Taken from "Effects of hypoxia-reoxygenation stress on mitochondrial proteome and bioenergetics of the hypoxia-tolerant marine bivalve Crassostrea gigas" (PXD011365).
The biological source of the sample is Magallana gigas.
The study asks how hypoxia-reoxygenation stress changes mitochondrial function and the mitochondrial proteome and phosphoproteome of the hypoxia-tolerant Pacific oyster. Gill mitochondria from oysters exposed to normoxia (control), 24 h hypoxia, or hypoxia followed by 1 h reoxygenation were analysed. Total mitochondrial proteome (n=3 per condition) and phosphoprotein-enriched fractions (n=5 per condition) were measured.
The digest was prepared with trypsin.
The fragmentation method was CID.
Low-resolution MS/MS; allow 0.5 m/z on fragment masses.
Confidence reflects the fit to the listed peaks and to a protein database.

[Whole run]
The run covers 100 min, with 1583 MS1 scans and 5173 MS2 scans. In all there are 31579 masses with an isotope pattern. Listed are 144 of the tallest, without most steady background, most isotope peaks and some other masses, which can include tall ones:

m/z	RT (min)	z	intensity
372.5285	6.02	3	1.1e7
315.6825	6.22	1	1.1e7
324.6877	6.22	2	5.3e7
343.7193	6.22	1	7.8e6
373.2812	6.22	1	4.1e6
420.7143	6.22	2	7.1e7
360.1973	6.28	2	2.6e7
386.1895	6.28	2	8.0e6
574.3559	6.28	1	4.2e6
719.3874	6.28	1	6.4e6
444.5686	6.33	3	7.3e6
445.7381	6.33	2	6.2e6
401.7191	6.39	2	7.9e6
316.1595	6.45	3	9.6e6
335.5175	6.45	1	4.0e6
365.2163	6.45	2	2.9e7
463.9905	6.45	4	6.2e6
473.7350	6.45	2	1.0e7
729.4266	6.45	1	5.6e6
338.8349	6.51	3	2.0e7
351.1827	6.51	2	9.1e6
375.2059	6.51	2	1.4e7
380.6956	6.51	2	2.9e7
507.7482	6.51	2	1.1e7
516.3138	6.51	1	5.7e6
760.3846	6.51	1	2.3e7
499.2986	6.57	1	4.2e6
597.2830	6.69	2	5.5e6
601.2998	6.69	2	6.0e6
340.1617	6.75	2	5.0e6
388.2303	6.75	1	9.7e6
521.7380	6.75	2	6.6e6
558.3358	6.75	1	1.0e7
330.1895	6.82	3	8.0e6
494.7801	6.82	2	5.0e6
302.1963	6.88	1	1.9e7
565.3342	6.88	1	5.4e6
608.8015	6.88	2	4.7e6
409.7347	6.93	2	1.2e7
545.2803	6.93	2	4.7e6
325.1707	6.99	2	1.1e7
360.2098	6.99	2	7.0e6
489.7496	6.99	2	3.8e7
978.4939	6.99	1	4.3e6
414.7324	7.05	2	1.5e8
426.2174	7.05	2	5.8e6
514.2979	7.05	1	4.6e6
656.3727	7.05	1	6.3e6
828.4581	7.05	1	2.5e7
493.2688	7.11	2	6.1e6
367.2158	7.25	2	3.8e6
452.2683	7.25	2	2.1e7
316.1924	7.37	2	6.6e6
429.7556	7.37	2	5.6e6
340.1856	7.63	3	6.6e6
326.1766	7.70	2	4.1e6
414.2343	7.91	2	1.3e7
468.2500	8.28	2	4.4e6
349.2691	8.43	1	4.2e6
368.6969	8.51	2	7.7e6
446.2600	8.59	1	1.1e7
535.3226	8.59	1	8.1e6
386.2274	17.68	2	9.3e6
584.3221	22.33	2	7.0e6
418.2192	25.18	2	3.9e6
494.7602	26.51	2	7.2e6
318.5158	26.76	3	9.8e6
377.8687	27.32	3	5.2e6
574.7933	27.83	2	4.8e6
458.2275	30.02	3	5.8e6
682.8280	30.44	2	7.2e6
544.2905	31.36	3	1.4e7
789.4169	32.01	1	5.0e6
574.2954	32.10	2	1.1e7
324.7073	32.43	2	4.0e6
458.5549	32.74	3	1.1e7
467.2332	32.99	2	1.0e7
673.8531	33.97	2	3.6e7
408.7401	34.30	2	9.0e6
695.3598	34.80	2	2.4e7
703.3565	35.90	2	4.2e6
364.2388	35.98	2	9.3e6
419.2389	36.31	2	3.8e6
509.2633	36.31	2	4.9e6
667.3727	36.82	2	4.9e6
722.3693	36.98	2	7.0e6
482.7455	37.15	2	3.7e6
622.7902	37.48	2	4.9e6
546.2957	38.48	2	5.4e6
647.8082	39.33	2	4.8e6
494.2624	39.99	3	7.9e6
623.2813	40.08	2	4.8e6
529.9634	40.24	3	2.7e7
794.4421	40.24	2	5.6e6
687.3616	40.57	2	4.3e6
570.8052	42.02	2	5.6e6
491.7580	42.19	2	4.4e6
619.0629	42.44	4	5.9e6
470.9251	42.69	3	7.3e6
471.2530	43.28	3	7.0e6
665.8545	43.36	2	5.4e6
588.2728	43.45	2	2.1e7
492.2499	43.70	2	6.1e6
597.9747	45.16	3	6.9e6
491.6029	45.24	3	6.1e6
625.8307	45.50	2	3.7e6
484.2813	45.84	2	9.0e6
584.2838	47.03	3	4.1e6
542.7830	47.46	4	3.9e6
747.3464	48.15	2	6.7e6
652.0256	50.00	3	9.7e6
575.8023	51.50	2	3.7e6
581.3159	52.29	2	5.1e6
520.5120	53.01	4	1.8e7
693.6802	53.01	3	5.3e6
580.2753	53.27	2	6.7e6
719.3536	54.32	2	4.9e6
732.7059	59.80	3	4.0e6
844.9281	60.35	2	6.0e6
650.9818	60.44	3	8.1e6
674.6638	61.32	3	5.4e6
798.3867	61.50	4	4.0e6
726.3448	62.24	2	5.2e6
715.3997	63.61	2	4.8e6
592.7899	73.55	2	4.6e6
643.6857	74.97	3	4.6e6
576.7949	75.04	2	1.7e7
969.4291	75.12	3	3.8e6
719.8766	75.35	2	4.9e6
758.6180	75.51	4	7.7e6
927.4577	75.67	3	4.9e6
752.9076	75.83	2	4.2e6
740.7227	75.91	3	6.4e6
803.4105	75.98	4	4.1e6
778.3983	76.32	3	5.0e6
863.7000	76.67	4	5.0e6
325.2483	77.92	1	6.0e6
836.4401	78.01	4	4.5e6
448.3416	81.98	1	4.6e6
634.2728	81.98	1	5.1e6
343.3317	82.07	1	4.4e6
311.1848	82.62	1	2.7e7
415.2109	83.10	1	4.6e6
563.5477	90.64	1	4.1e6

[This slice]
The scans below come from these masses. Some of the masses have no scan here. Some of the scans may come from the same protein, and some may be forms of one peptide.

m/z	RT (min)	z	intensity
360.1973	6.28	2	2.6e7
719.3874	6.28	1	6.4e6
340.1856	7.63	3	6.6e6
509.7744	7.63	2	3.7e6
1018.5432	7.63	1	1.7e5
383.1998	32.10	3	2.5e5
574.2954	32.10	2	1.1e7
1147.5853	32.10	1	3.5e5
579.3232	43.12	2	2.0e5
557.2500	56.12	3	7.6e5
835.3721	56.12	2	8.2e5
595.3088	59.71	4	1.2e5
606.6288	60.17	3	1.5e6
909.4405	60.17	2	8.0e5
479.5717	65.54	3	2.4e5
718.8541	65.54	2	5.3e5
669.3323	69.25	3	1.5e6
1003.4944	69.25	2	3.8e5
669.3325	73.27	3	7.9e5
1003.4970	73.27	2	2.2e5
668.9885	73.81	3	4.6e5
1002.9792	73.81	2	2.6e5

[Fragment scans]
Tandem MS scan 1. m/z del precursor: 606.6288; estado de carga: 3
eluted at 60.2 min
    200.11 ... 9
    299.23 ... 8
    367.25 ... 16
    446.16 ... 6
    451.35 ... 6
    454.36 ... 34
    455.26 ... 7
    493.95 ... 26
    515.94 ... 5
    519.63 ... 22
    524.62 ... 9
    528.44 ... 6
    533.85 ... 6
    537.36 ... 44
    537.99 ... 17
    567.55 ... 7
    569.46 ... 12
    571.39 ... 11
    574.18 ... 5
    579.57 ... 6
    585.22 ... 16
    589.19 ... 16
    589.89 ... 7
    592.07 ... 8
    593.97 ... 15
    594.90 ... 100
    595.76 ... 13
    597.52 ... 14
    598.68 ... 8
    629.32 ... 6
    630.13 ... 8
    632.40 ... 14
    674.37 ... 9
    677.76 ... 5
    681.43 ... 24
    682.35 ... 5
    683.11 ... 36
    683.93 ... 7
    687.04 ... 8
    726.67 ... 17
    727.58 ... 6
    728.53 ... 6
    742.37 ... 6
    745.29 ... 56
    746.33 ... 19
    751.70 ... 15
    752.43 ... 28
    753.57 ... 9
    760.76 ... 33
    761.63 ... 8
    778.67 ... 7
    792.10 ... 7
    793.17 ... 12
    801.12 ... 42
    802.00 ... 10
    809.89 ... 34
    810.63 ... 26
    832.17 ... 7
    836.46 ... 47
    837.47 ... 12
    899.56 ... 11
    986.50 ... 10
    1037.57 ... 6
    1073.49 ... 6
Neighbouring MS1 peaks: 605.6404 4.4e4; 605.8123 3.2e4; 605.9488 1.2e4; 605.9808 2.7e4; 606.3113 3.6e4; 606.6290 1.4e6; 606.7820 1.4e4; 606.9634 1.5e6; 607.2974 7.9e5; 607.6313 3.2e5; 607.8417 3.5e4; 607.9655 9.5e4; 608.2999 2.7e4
Putative IDs:
1. AQVFDALSSM[+15.9949]ANISGYK (near certain)
Source protein: NAD(P) transhydrogenase, mitochondrial (CGI_10012611, K1QU53, Magallana gigas)
Peaks accounted for: 367.25 = y(3), 454.36 = y(4), 681.43 = y(6), 752.43 = y(7), 899.56 = y(8), 986.50 = y(9), 493.95 = y(9)^2, 1073.49 = y(10), 537.36 = y(10)^2, 593.97 = y(11)^2, 629.32 = y(12)^2, 687.04 = y(13)^2, 760.76 = y(14)^2, 809.89 = y(15)^2, 200.11 = b(2), 299.23 = b(3), 446.16 = b(4), 632.40 = b(6), 533.85 = b(10)^2, 569.46 = b(11)^2, 683.11 = b(13)^2, 726.67 = b(14)^2, 836.46 = b(16)^2, 528.44 = y(10)-18^2, 801.12 = y(15)-18^2, 451.35 = b(9)-18^2, 455.26 = y(4) iso1, 682.35 = y(6) iso1, 753.57 = y(7) iso1

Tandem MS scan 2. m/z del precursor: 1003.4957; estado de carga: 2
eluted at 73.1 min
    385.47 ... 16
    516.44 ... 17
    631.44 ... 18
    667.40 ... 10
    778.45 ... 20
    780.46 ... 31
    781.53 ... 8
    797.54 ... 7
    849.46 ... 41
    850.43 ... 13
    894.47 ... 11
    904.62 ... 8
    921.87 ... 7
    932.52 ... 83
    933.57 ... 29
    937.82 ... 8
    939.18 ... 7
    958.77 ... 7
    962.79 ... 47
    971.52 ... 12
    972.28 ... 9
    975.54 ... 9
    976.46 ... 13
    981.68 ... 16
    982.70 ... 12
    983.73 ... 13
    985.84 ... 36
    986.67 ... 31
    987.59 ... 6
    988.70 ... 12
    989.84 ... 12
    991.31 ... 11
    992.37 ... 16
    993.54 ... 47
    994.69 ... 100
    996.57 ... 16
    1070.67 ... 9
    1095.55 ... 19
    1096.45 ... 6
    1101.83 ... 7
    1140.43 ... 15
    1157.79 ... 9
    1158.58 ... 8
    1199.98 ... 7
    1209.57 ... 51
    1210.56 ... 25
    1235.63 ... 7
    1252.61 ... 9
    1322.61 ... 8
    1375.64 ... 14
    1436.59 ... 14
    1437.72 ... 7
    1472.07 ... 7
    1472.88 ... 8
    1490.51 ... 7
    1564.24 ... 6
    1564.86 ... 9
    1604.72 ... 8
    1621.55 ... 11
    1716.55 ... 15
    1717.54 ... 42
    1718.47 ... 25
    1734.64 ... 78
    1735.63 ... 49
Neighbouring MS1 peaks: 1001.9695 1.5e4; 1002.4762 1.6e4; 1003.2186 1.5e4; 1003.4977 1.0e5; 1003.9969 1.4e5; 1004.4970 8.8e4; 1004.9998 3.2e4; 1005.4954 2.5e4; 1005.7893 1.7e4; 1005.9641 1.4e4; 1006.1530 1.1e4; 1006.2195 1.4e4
Putative IDs:
1. QLAEQNLNVFAM[+15.9949]DMIPR (near certain)
Source protein: NAD(P) transhydrogenase, mitochondrial (CGI_10012611, K1QU53, Magallana gigas)
Peaks accounted for: 385.47 = y(3), 516.44 = y(4), 631.44 = y(5), 778.45 = y(6), 849.46 = y(7), 996.57 = y(8), 1095.55 = y(9), 1209.57 = y(10), 1322.61 = y(11), 1436.59 = y(12), 1564.86 = y(13), 797.54 = b(7), 1157.79 = b(10), 1375.64 = b(12), 1734.64 = b(15), 667.40 = b(6)-17, 780.46 = b(7)-17, 894.47 = b(8)-17, 993.54 = b(9)-17, 1472.88 = b(13)-18, 1604.72 = b(14)-17, 994.69 = parent-18^2, 781.53 = b(7)-17 iso1, 850.43 = y(7) iso1, 1096.45 = y(9) iso1, 1210.56 = y(10) iso1, 1437.72 = y(12) iso1, 1735.63 = b(15) iso1

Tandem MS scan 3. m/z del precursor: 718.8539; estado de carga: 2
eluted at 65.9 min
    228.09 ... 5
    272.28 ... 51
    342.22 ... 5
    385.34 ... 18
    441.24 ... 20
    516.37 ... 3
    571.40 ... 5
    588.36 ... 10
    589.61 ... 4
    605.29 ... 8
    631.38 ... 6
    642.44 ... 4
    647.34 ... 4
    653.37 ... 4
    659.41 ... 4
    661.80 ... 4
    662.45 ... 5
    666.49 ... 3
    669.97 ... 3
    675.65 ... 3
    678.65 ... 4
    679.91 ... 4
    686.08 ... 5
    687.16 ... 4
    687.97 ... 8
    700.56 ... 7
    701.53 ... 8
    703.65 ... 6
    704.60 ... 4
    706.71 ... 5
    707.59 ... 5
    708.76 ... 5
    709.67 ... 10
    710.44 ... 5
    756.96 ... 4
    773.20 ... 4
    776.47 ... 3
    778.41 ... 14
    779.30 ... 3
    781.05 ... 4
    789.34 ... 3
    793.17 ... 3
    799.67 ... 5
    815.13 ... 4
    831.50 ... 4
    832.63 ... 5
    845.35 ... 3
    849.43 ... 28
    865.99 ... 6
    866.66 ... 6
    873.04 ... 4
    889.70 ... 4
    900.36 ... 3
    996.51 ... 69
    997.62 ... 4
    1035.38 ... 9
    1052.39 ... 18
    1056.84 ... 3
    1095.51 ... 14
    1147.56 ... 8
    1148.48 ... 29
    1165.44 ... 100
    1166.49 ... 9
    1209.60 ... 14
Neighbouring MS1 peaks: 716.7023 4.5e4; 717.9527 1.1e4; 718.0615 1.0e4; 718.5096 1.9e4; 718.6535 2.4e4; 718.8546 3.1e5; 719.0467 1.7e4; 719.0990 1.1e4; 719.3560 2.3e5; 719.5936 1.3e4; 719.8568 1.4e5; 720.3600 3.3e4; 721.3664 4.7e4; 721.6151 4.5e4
Against scan 2, this peptide measures about 569.28 Da lighter. Shared peaks include scan 2's y(3), y(4), y(5), y(6), y(7), y(8), y(9) and y(10). Shifted by that mass: that scan's b(7) to 228.09 (b(2) here), b(10) to 588.36 (b(5) here), b(15) to 1165.44 (b(10) here).
Putative IDs:
1. NLNVFAM[+15.9949]DMIPR (near certain)
Source protein: NAD(P) transhydrogenase, mitochondrial (CGI_10012611, K1QU53, Magallana gigas)
Peaks accounted for: 272.28 = y(2), 385.34 = y(3), 516.37 = y(4), 631.38 = y(5), 778.41 = y(6), 849.43 = y(7), 996.51 = y(8), 1095.51 = y(9), 1209.60 = y(10), 605.29 = y(10)^2, 228.09 = b(2), 342.22 = b(3), 441.24 = b(4), 588.36 = b(5), 659.41 = b(6), 1052.39 = b(9), 1165.44 = b(10), 831.50 = y(7)-18, 571.40 = b(5)-17, 642.44 = b(6)-17, 789.34 = b(7)-17, 1035.38 = b(9)-17, 1147.56 = b(10)-18, 1148.48 = b(10)-17, 709.67 = parent-18^2, 779.30 = y(6) iso1, 997.62 = y(8) iso1, 1166.49 = b(10) iso1

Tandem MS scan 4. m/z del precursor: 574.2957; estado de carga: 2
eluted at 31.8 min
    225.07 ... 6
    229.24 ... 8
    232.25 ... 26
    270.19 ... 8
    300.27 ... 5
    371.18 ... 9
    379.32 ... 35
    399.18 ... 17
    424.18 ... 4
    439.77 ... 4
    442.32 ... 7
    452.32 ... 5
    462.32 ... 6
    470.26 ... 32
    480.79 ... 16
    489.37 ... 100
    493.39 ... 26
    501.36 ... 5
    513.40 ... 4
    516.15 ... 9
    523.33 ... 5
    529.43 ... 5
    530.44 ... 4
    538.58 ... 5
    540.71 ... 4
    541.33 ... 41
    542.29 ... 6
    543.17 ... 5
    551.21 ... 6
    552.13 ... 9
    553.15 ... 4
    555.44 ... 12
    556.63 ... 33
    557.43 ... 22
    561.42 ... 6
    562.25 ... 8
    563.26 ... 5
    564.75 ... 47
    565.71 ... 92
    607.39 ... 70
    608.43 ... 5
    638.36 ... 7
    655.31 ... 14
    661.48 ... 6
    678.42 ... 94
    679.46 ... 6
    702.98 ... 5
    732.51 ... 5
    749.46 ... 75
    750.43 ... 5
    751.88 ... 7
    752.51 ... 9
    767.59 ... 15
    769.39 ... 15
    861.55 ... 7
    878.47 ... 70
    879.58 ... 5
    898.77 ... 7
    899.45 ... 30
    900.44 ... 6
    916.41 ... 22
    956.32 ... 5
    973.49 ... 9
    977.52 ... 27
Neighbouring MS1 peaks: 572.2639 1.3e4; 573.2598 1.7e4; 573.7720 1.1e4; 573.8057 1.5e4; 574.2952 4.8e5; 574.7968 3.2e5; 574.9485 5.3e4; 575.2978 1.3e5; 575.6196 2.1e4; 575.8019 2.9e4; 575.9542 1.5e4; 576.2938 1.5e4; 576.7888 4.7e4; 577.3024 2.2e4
Putative IDs:
1. AVVEAANNFGR (near certain)
Source protein: NAD(P) transhydrogenase, mitochondrial (CGI_10012611, K1QU53, Magallana gigas)
Peaks accounted for: 232.25 = y(2), 379.32 = y(3), 493.39 = y(4), 607.39 = y(5), 678.42 = y(6), 749.46 = y(7), 878.47 = y(8), 439.77 = y(8)^2, 977.52 = y(9), 489.37 = y(9)^2, 270.19 = b(3), 399.18 = b(4), 470.26 = b(5), 541.33 = b(6), 655.31 = b(7), 769.39 = b(8), 916.41 = b(9), 973.49 = b(10), 452.32 = b(5)-18, 523.33 = b(6)-18, 638.36 = b(7)-17, 752.51 = b(8)-17, 371.18 = a(4), 442.32 = a(5), 565.71 = parent-18^2, 542.29 = b(6) iso1, 608.43 = y(5) iso1, 679.46 = y(6) iso1, 750.43 = y(7) iso1, 879.58 = y(8) iso1

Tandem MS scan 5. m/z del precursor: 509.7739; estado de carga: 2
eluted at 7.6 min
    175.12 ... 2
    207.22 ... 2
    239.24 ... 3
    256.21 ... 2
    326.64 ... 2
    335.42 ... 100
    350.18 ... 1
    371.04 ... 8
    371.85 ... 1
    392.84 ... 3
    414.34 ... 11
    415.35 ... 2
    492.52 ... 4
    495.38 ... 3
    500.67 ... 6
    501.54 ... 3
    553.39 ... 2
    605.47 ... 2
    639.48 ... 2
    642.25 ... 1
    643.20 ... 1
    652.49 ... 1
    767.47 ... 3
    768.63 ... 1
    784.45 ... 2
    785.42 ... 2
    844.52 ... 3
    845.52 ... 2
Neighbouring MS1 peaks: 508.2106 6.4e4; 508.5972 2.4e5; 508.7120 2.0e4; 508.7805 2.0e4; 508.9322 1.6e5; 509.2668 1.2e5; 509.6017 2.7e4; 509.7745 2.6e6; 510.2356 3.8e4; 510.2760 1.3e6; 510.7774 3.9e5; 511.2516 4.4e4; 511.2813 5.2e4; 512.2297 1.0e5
Putative IDs:
1. AYDVRPAAR (very likely)
Source protein: NAD(P) transhydrogenase, mitochondrial (CGI_10012611, K1QU53, Magallana gigas)
Peaks accounted for: 175.12 = y(1), 414.34 = y(4), 335.42 = y(6)^2, 392.84 = y(7)^2, 350.18 = b(3), 605.47 = b(5), 844.52 = b(8), 767.47 = y(7)-17, 207.22 = a(2), 415.35 = y(4) iso1, 768.63 = y(7)-17 iso1, 845.52 = b(8) iso1

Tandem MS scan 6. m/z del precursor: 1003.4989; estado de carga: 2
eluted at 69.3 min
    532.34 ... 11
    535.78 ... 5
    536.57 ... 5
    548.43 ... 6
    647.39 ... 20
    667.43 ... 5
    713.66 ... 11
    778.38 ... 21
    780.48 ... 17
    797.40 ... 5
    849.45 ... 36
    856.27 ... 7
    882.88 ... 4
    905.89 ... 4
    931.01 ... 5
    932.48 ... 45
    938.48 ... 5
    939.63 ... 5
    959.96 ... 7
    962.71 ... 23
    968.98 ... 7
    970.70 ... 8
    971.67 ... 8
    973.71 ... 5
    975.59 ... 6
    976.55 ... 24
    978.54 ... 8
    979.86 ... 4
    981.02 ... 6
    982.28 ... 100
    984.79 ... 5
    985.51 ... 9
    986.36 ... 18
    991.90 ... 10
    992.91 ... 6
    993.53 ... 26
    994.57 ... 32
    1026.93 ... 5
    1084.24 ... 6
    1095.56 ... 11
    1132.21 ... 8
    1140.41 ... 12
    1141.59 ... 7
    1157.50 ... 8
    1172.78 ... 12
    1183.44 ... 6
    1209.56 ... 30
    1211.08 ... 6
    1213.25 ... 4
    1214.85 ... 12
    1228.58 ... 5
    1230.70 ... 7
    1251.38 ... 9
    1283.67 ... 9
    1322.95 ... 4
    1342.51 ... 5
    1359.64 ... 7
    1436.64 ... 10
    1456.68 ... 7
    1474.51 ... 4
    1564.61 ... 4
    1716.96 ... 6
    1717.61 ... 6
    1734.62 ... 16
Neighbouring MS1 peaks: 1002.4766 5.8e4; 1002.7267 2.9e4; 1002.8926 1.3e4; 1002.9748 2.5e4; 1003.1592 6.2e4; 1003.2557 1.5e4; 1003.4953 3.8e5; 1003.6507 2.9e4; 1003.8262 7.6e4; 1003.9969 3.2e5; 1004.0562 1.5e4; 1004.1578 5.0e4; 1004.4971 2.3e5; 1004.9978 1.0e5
The same precursor as scan 2, but 4 min earlier. A modification may sit on another residue here, which would move the fragments between the two sites. The peaks in common include that scan's b(7), b(10), y(6), y(7), y(9), y(10) and y(12).
Putative IDs:
1. QLAEQNLNVFAMDM[+15.9949]IPR (near certain)
Source protein: NAD(P) transhydrogenase, mitochondrial (CGI_10012611, K1QU53, Magallana gigas)
Peaks accounted for: 532.34 = y(4), 647.39 = y(5), 778.38 = y(6), 849.45 = y(7), 1095.56 = y(9), 548.43 = y(9)^2, 1209.56 = y(10), 1436.64 = y(12), 882.88 = y(15)^2, 939.63 = y(16)^2, 797.40 = b(7), 1157.50 = b(10), 1228.58 = b(11), 1359.64 = b(12), 978.54 = y(8)-18, 667.43 = b(6)-17, 780.48 = b(7)-17, 993.53 = b(9)-17, 1456.68 = b(13)-18, 1716.96 = b(15)-18, 994.57 = parent-18^2

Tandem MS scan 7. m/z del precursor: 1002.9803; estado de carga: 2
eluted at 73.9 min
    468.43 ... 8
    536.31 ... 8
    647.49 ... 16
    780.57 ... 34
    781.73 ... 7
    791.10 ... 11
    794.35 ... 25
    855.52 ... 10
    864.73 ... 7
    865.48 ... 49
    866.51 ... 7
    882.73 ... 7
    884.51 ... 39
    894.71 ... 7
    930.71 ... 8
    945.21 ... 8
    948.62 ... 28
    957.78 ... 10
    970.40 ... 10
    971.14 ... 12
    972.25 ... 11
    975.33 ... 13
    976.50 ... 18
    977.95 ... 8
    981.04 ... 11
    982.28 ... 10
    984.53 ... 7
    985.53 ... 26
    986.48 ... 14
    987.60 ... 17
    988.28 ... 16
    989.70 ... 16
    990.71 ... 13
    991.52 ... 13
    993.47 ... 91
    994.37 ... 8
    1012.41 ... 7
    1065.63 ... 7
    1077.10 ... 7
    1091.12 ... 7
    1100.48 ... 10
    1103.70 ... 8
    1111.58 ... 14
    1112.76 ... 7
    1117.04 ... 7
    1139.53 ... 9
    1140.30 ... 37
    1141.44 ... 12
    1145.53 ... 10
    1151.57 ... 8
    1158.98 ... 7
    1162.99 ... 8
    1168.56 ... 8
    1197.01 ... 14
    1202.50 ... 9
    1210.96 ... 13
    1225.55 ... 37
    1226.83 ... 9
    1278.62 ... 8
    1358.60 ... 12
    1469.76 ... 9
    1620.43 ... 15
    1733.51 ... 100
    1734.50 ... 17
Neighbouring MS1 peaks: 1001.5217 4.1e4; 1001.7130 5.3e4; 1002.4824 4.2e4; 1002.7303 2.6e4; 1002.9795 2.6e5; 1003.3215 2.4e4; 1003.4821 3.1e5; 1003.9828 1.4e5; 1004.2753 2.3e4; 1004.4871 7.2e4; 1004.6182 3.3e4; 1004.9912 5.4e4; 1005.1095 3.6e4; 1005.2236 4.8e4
Putative IDs:
1. [-17.0265]-QLAEQNLNVFAM[+15.9949]DM[+15.9949]IPR (near certain)
Source protein: NAD(P) transhydrogenase, mitochondrial (CGI_10012611, K1QU53, Magallana gigas)
Peaks accounted for: 647.49 = y(5), 794.35 = y(6), 865.48 = y(7), 1012.41 = y(8), 1111.58 = y(9), 1225.55 = y(10), 791.10 = y(13)^2, 855.52 = y(14)^2, 780.57 = b(7), 993.47 = b(9), 1140.30 = b(10), 1358.60 = b(12), 1733.51 = b(15), 536.31 = b(5)-17, 975.33 = b(9)-18, 976.50 = b(9)-17, 781.73 = b(7) iso1, 1112.76 = y(9) iso1, 1141.44 = b(10) iso1, 1734.50 = b(15) iso1

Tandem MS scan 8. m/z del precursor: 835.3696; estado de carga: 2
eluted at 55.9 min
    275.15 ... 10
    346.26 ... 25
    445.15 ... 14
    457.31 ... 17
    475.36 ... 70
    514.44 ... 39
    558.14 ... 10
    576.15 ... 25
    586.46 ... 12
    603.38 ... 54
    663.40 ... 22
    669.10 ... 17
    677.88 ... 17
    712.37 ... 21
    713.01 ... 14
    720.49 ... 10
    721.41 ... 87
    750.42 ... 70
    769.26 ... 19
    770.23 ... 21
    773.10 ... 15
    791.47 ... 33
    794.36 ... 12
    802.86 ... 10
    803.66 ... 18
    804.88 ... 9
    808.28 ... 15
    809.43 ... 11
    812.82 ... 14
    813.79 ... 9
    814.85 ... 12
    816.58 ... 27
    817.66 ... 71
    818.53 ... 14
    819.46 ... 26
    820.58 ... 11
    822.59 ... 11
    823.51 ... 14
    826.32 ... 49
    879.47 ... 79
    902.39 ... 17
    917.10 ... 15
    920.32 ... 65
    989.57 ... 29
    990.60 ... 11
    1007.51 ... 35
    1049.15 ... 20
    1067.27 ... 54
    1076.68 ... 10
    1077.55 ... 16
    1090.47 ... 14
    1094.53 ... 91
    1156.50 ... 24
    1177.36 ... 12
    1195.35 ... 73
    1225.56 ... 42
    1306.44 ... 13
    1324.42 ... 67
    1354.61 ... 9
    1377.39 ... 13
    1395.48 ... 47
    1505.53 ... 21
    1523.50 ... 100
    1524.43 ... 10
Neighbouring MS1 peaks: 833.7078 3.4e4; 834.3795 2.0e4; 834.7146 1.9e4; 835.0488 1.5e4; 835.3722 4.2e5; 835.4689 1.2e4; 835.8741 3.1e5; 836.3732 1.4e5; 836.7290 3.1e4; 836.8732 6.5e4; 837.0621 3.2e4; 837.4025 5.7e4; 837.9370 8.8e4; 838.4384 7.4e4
Putative IDs:
1. DISEMSQEFQEAQK (near certain)
Source protein: NAD(P) transhydrogenase, mitochondrial (CGI_10012611, K1QU53, Magallana gigas)
Peaks accounted for: 275.15 = y(2), 346.26 = y(3), 475.36 = y(4), 603.38 = y(5), 750.42 = y(6), 879.47 = y(7), 1007.51 = y(8), 1094.53 = y(9), 1225.56 = y(10), 1354.61 = y(11), 677.88 = y(11)^2, 721.41 = y(12)^2, 445.15 = b(4), 576.15 = b(5), 663.40 = b(6), 791.47 = b(7), 920.32 = b(8), 1067.27 = b(9), 1195.35 = b(10), 1324.42 = b(11), 1395.48 = b(12), 1523.50 = b(13), 457.31 = y(4)-18, 989.57 = y(8)-18, 1077.55 = y(9)-17, 558.14 = b(5)-18, 902.39 = b(8)-18, 1177.36 = b(10)-18, 1306.44 = b(11)-18, 1505.53 = b(13)-18, 826.32 = parent-18^2, 990.60 = y(8)-18 iso1, 1524.43 = b(13) iso1

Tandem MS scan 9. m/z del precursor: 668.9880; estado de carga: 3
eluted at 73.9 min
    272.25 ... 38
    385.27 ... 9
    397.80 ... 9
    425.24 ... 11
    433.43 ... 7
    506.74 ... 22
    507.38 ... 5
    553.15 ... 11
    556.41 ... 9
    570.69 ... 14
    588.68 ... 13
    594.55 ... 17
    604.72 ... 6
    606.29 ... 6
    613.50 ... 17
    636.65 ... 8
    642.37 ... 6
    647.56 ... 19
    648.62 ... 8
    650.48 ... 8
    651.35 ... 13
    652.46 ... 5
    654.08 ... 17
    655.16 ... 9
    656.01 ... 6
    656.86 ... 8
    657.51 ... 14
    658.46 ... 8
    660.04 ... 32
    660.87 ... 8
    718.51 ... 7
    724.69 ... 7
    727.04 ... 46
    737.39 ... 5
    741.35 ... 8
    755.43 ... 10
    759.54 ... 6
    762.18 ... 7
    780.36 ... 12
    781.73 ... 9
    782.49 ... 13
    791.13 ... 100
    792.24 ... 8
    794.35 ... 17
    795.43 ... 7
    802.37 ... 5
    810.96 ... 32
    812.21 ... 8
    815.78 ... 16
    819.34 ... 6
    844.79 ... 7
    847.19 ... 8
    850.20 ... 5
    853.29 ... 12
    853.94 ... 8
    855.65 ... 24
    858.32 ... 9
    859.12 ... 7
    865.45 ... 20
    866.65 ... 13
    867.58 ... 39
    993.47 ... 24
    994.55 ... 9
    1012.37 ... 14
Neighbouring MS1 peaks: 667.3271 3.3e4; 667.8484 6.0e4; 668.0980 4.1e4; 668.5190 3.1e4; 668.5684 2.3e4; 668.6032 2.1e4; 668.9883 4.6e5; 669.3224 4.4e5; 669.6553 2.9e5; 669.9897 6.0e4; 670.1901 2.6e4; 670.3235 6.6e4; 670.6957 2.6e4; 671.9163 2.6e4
Same neutral mass as scan 7, in a different charge state and at about the same time. The peaks in common include scan 7's b(7), b(9), y(5), y(6), y(7), y(8), y(13)^2 and y(14)^2.
Putative IDs:
1. [-17.0265]-QLAEQNLNVFAM[+15.9949]DM[+15.9949]IPR (near certain)
Source protein: NAD(P) transhydrogenase, mitochondrial (CGI_10012611, K1QU53, Magallana gigas)
Peaks accounted for: 272.25 = y(2), 385.27 = y(3), 647.56 = y(5), 794.35 = y(6), 397.80 = y(6)^2, 865.45 = y(7), 433.43 = y(7)^2, 1012.37 = y(8), 506.74 = y(8)^2, 556.41 = y(9)^2, 613.50 = y(10)^2, 727.04 = y(12)^2, 791.13 = y(13)^2, 855.65 = y(14)^2, 425.24 = b(4), 553.15 = b(5), 780.36 = b(7), 993.47 = b(9), 570.69 = b(10)^2, 606.29 = b(11)^2, 737.39 = b(13)^2, 810.96 = b(14)^2, 867.58 = b(15)^2, 648.62 = y(5) iso1, 795.43 = y(6) iso1, 994.55 = b(9) iso1

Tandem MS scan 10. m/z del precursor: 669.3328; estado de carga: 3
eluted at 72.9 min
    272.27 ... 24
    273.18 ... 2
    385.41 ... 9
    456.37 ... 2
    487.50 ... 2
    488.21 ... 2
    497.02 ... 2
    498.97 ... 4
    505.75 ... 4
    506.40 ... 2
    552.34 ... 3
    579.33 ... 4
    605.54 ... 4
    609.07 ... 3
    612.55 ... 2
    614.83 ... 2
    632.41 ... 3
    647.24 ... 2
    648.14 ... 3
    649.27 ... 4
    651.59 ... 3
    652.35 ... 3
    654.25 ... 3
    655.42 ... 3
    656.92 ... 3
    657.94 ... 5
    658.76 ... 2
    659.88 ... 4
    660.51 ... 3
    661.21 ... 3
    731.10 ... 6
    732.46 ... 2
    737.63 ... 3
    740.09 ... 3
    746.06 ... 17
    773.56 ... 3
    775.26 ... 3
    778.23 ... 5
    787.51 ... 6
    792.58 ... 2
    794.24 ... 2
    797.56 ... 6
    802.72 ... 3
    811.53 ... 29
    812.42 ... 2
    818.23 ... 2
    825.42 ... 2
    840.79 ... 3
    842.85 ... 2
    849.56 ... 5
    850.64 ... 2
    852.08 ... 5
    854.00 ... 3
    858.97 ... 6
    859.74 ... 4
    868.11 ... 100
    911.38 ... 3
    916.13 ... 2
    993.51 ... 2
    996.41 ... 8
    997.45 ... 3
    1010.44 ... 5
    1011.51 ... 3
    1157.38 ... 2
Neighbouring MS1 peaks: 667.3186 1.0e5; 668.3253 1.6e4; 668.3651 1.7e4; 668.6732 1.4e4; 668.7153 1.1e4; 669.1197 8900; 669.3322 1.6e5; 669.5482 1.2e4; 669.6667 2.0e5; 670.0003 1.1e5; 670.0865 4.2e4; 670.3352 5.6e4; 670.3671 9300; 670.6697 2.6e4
The same neutral mass as scan 2, at another charge and at about the same time. A modification may sit on another residue here, which would move the fragments between the two sites. Shared peaks include scan 2's b(7), y(3), y(7) and y(8).
Putative IDs:
1. QLAEQNLNVFAMDM[+15.9949]IPR (likely)
2. QLAEQNLNVFAM[+15.9949]DMIPR (long shot)
Source protein: NAD(P) transhydrogenase, mitochondrial (CGI_10012611, K1QU53, Magallana gigas)
Peaks accounted for (first sequence): 272.27 = y(2), 385.41 = y(3), 849.56 = y(7), 996.41 = y(8), 498.97 = y(8)^2, 605.54 = y(10)^2, 797.56 = b(7), 811.53 = b(14)^2, 868.11 = b(15)^2, 552.34 = b(5)-18, 850.64 = y(7) iso1, 997.45 = y(8) iso1

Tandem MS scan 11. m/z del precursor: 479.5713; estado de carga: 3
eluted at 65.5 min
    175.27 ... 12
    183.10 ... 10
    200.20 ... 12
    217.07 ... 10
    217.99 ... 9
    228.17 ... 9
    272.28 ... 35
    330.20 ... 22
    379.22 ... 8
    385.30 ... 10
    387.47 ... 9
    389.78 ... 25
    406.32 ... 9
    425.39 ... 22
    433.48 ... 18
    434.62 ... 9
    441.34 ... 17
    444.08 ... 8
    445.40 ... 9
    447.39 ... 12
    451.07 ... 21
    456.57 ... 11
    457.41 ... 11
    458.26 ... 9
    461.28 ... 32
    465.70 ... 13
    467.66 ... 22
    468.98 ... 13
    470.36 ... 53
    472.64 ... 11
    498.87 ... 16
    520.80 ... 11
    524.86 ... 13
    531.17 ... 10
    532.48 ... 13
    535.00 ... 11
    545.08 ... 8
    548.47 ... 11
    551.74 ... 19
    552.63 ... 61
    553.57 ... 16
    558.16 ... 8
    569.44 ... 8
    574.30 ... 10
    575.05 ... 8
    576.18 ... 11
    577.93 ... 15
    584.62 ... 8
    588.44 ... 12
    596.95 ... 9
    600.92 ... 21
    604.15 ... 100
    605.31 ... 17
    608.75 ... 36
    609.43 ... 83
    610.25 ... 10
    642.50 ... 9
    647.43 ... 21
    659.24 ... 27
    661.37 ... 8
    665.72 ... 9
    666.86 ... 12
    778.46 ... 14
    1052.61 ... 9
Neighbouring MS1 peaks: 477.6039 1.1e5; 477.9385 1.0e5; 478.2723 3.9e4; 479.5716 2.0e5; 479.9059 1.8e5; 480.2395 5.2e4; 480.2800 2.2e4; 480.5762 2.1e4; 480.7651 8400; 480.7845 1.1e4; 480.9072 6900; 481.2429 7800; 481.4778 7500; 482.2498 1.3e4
Same neutral mass as scan 3, in a different charge state and at about the same time. A modification may sit on another residue here, which would move the fragments between the two sites. Recurring here: scan 3's b(2), b(4), b(5), b(9), y(2), y(3) and y(6).
Putative IDs:
1. NLNVFAMDM[+15.9949]IPR (very likely)
Source protein: NAD(P) transhydrogenase, mitochondrial (CGI_10012611, K1QU53, Magallana gigas)
Peaks accounted for: 175.27 = y(1), 272.28 = y(2), 385.30 = y(3), 532.48 = y(4), 647.43 = y(5), 778.46 = y(6), 389.78 = y(6)^2, 425.39 = y(7)^2, 498.87 = y(8)^2, 548.47 = y(9)^2, 228.17 = b(2), 441.34 = b(4), 588.44 = b(5), 330.20 = b(6)^2, 1052.61 = b(9), 200.20 = a(2)

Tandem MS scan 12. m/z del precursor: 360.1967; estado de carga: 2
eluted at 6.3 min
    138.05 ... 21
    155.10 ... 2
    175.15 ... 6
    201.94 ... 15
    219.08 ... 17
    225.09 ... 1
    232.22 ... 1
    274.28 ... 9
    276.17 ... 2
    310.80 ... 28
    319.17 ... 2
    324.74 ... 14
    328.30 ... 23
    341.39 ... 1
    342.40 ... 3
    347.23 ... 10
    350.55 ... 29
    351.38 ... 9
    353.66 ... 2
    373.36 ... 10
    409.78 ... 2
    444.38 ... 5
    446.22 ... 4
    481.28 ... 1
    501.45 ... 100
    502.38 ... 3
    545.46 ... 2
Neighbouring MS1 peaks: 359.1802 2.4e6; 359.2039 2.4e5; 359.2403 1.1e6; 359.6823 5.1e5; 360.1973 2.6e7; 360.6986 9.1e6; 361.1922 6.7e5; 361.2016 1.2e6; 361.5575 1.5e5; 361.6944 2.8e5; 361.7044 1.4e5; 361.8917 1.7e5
Putative IDs:
1. AM[+15.9949]GAVVR (near certain)
Source protein: NAD(P) transhydrogenase, mitochondrial (CGI_10012611, K1QU53, Magallana gigas)
Peaks accounted for: 175.15 = y(1), 274.28 = y(2), 373.36 = y(3), 444.38 = y(4), 501.45 = y(5), 324.74 = y(6)^2, 219.08 = b(2), 276.17 = b(3), 347.23 = b(4), 446.22 = b(5), 545.46 = b(6), 502.38 = y(5) iso1

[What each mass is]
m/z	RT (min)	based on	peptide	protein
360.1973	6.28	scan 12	AM[+15.9949]GAVVR	NAD(P) transhydrogenase, mitochondrial (K1QU53)
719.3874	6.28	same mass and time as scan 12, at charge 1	AM[+15.9949]GAVVR	NAD(P) transhydrogenase, mitochondrial (K1QU53)
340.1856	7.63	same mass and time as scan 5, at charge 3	AYDVRPAAR	NAD(P) transhydrogenase, mitochondrial (K1QU53)
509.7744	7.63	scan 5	AYDVRPAAR	NAD(P) transhydrogenase, mitochondrial (K1QU53)
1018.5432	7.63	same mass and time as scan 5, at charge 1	AYDVRPAAR	NAD(P) transhydrogenase, mitochondrial (K1QU53)
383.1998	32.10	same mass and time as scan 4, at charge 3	AVVEAANNFGR	NAD(P) transhydrogenase, mitochondrial (K1QU53)
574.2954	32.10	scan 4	AVVEAANNFGR	NAD(P) transhydrogenase, mitochondrial (K1QU53)
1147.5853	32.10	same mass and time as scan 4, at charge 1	AVVEAANNFGR	NAD(P) transhydrogenase, mitochondrial (K1QU53)
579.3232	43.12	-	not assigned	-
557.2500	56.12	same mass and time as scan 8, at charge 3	DISEMSQEFQEAQK	NAD(P) transhydrogenase, mitochondrial (K1QU53)
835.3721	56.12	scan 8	DISEMSQEFQEAQK	NAD(P) transhydrogenase, mitochondrial (K1QU53)
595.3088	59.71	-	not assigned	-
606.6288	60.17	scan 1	AQVFDALSSM[+15.9949]ANISGYK	NAD(P) transhydrogenase, mitochondrial (K1QU53)
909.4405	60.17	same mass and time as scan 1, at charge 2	AQVFDALSSM[+15.9949]ANISGYK	NAD(P) transhydrogenase, mitochondrial (K1QU53)
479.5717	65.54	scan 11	NLNVFAMDM[+15.9949]IPR	NAD(P) transhydrogenase, mitochondrial (K1QU53)
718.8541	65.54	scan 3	NLNVFAM[+15.9949]DMIPR	NAD(P) transhydrogenase, mitochondrial (K1QU53)
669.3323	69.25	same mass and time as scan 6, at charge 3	QLAEQNLNVFAMDM[+15.9949]IPR	NAD(P) transhydrogenase, mitochondrial (K1QU53)
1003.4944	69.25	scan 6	QLAEQNLNVFAMDM[+15.9949]IPR	NAD(P) transhydrogenase, mitochondrial (K1QU53)
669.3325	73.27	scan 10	QLAEQNLNVFAMDM[+15.9949]IPR (site uncertain)	NAD(P) transhydrogenase, mitochondrial (K1QU53)
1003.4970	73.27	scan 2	QLAEQNLNVFAM[+15.9949]DMIPR	NAD(P) transhydrogenase, mitochondrial (K1QU53)
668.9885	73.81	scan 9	[-17.0265]-QLAEQNLNVFAM[+15.9949]DM[+15.9949]IPR	NAD(P) transhydrogenase, mitochondrial (K1QU53)
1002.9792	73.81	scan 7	[-17.0265]-QLAEQNLNVFAM[+15.9949]DM[+15.9949]IPR	NAD(P) transhydrogenase, mitochondrial (K1QU53)

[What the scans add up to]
- Scans 1, 2, 3, 4, 5, 6, 7, 8, 9, 10, 11 and 12: 7 peptides of NAD(P) transhydrogenase, mitochondrial (CGI_10012611, K1QU53, Magallana gigas). These scans cover residues 156-172, 176-203, 438-453 and 481-494 of its 1269 residues.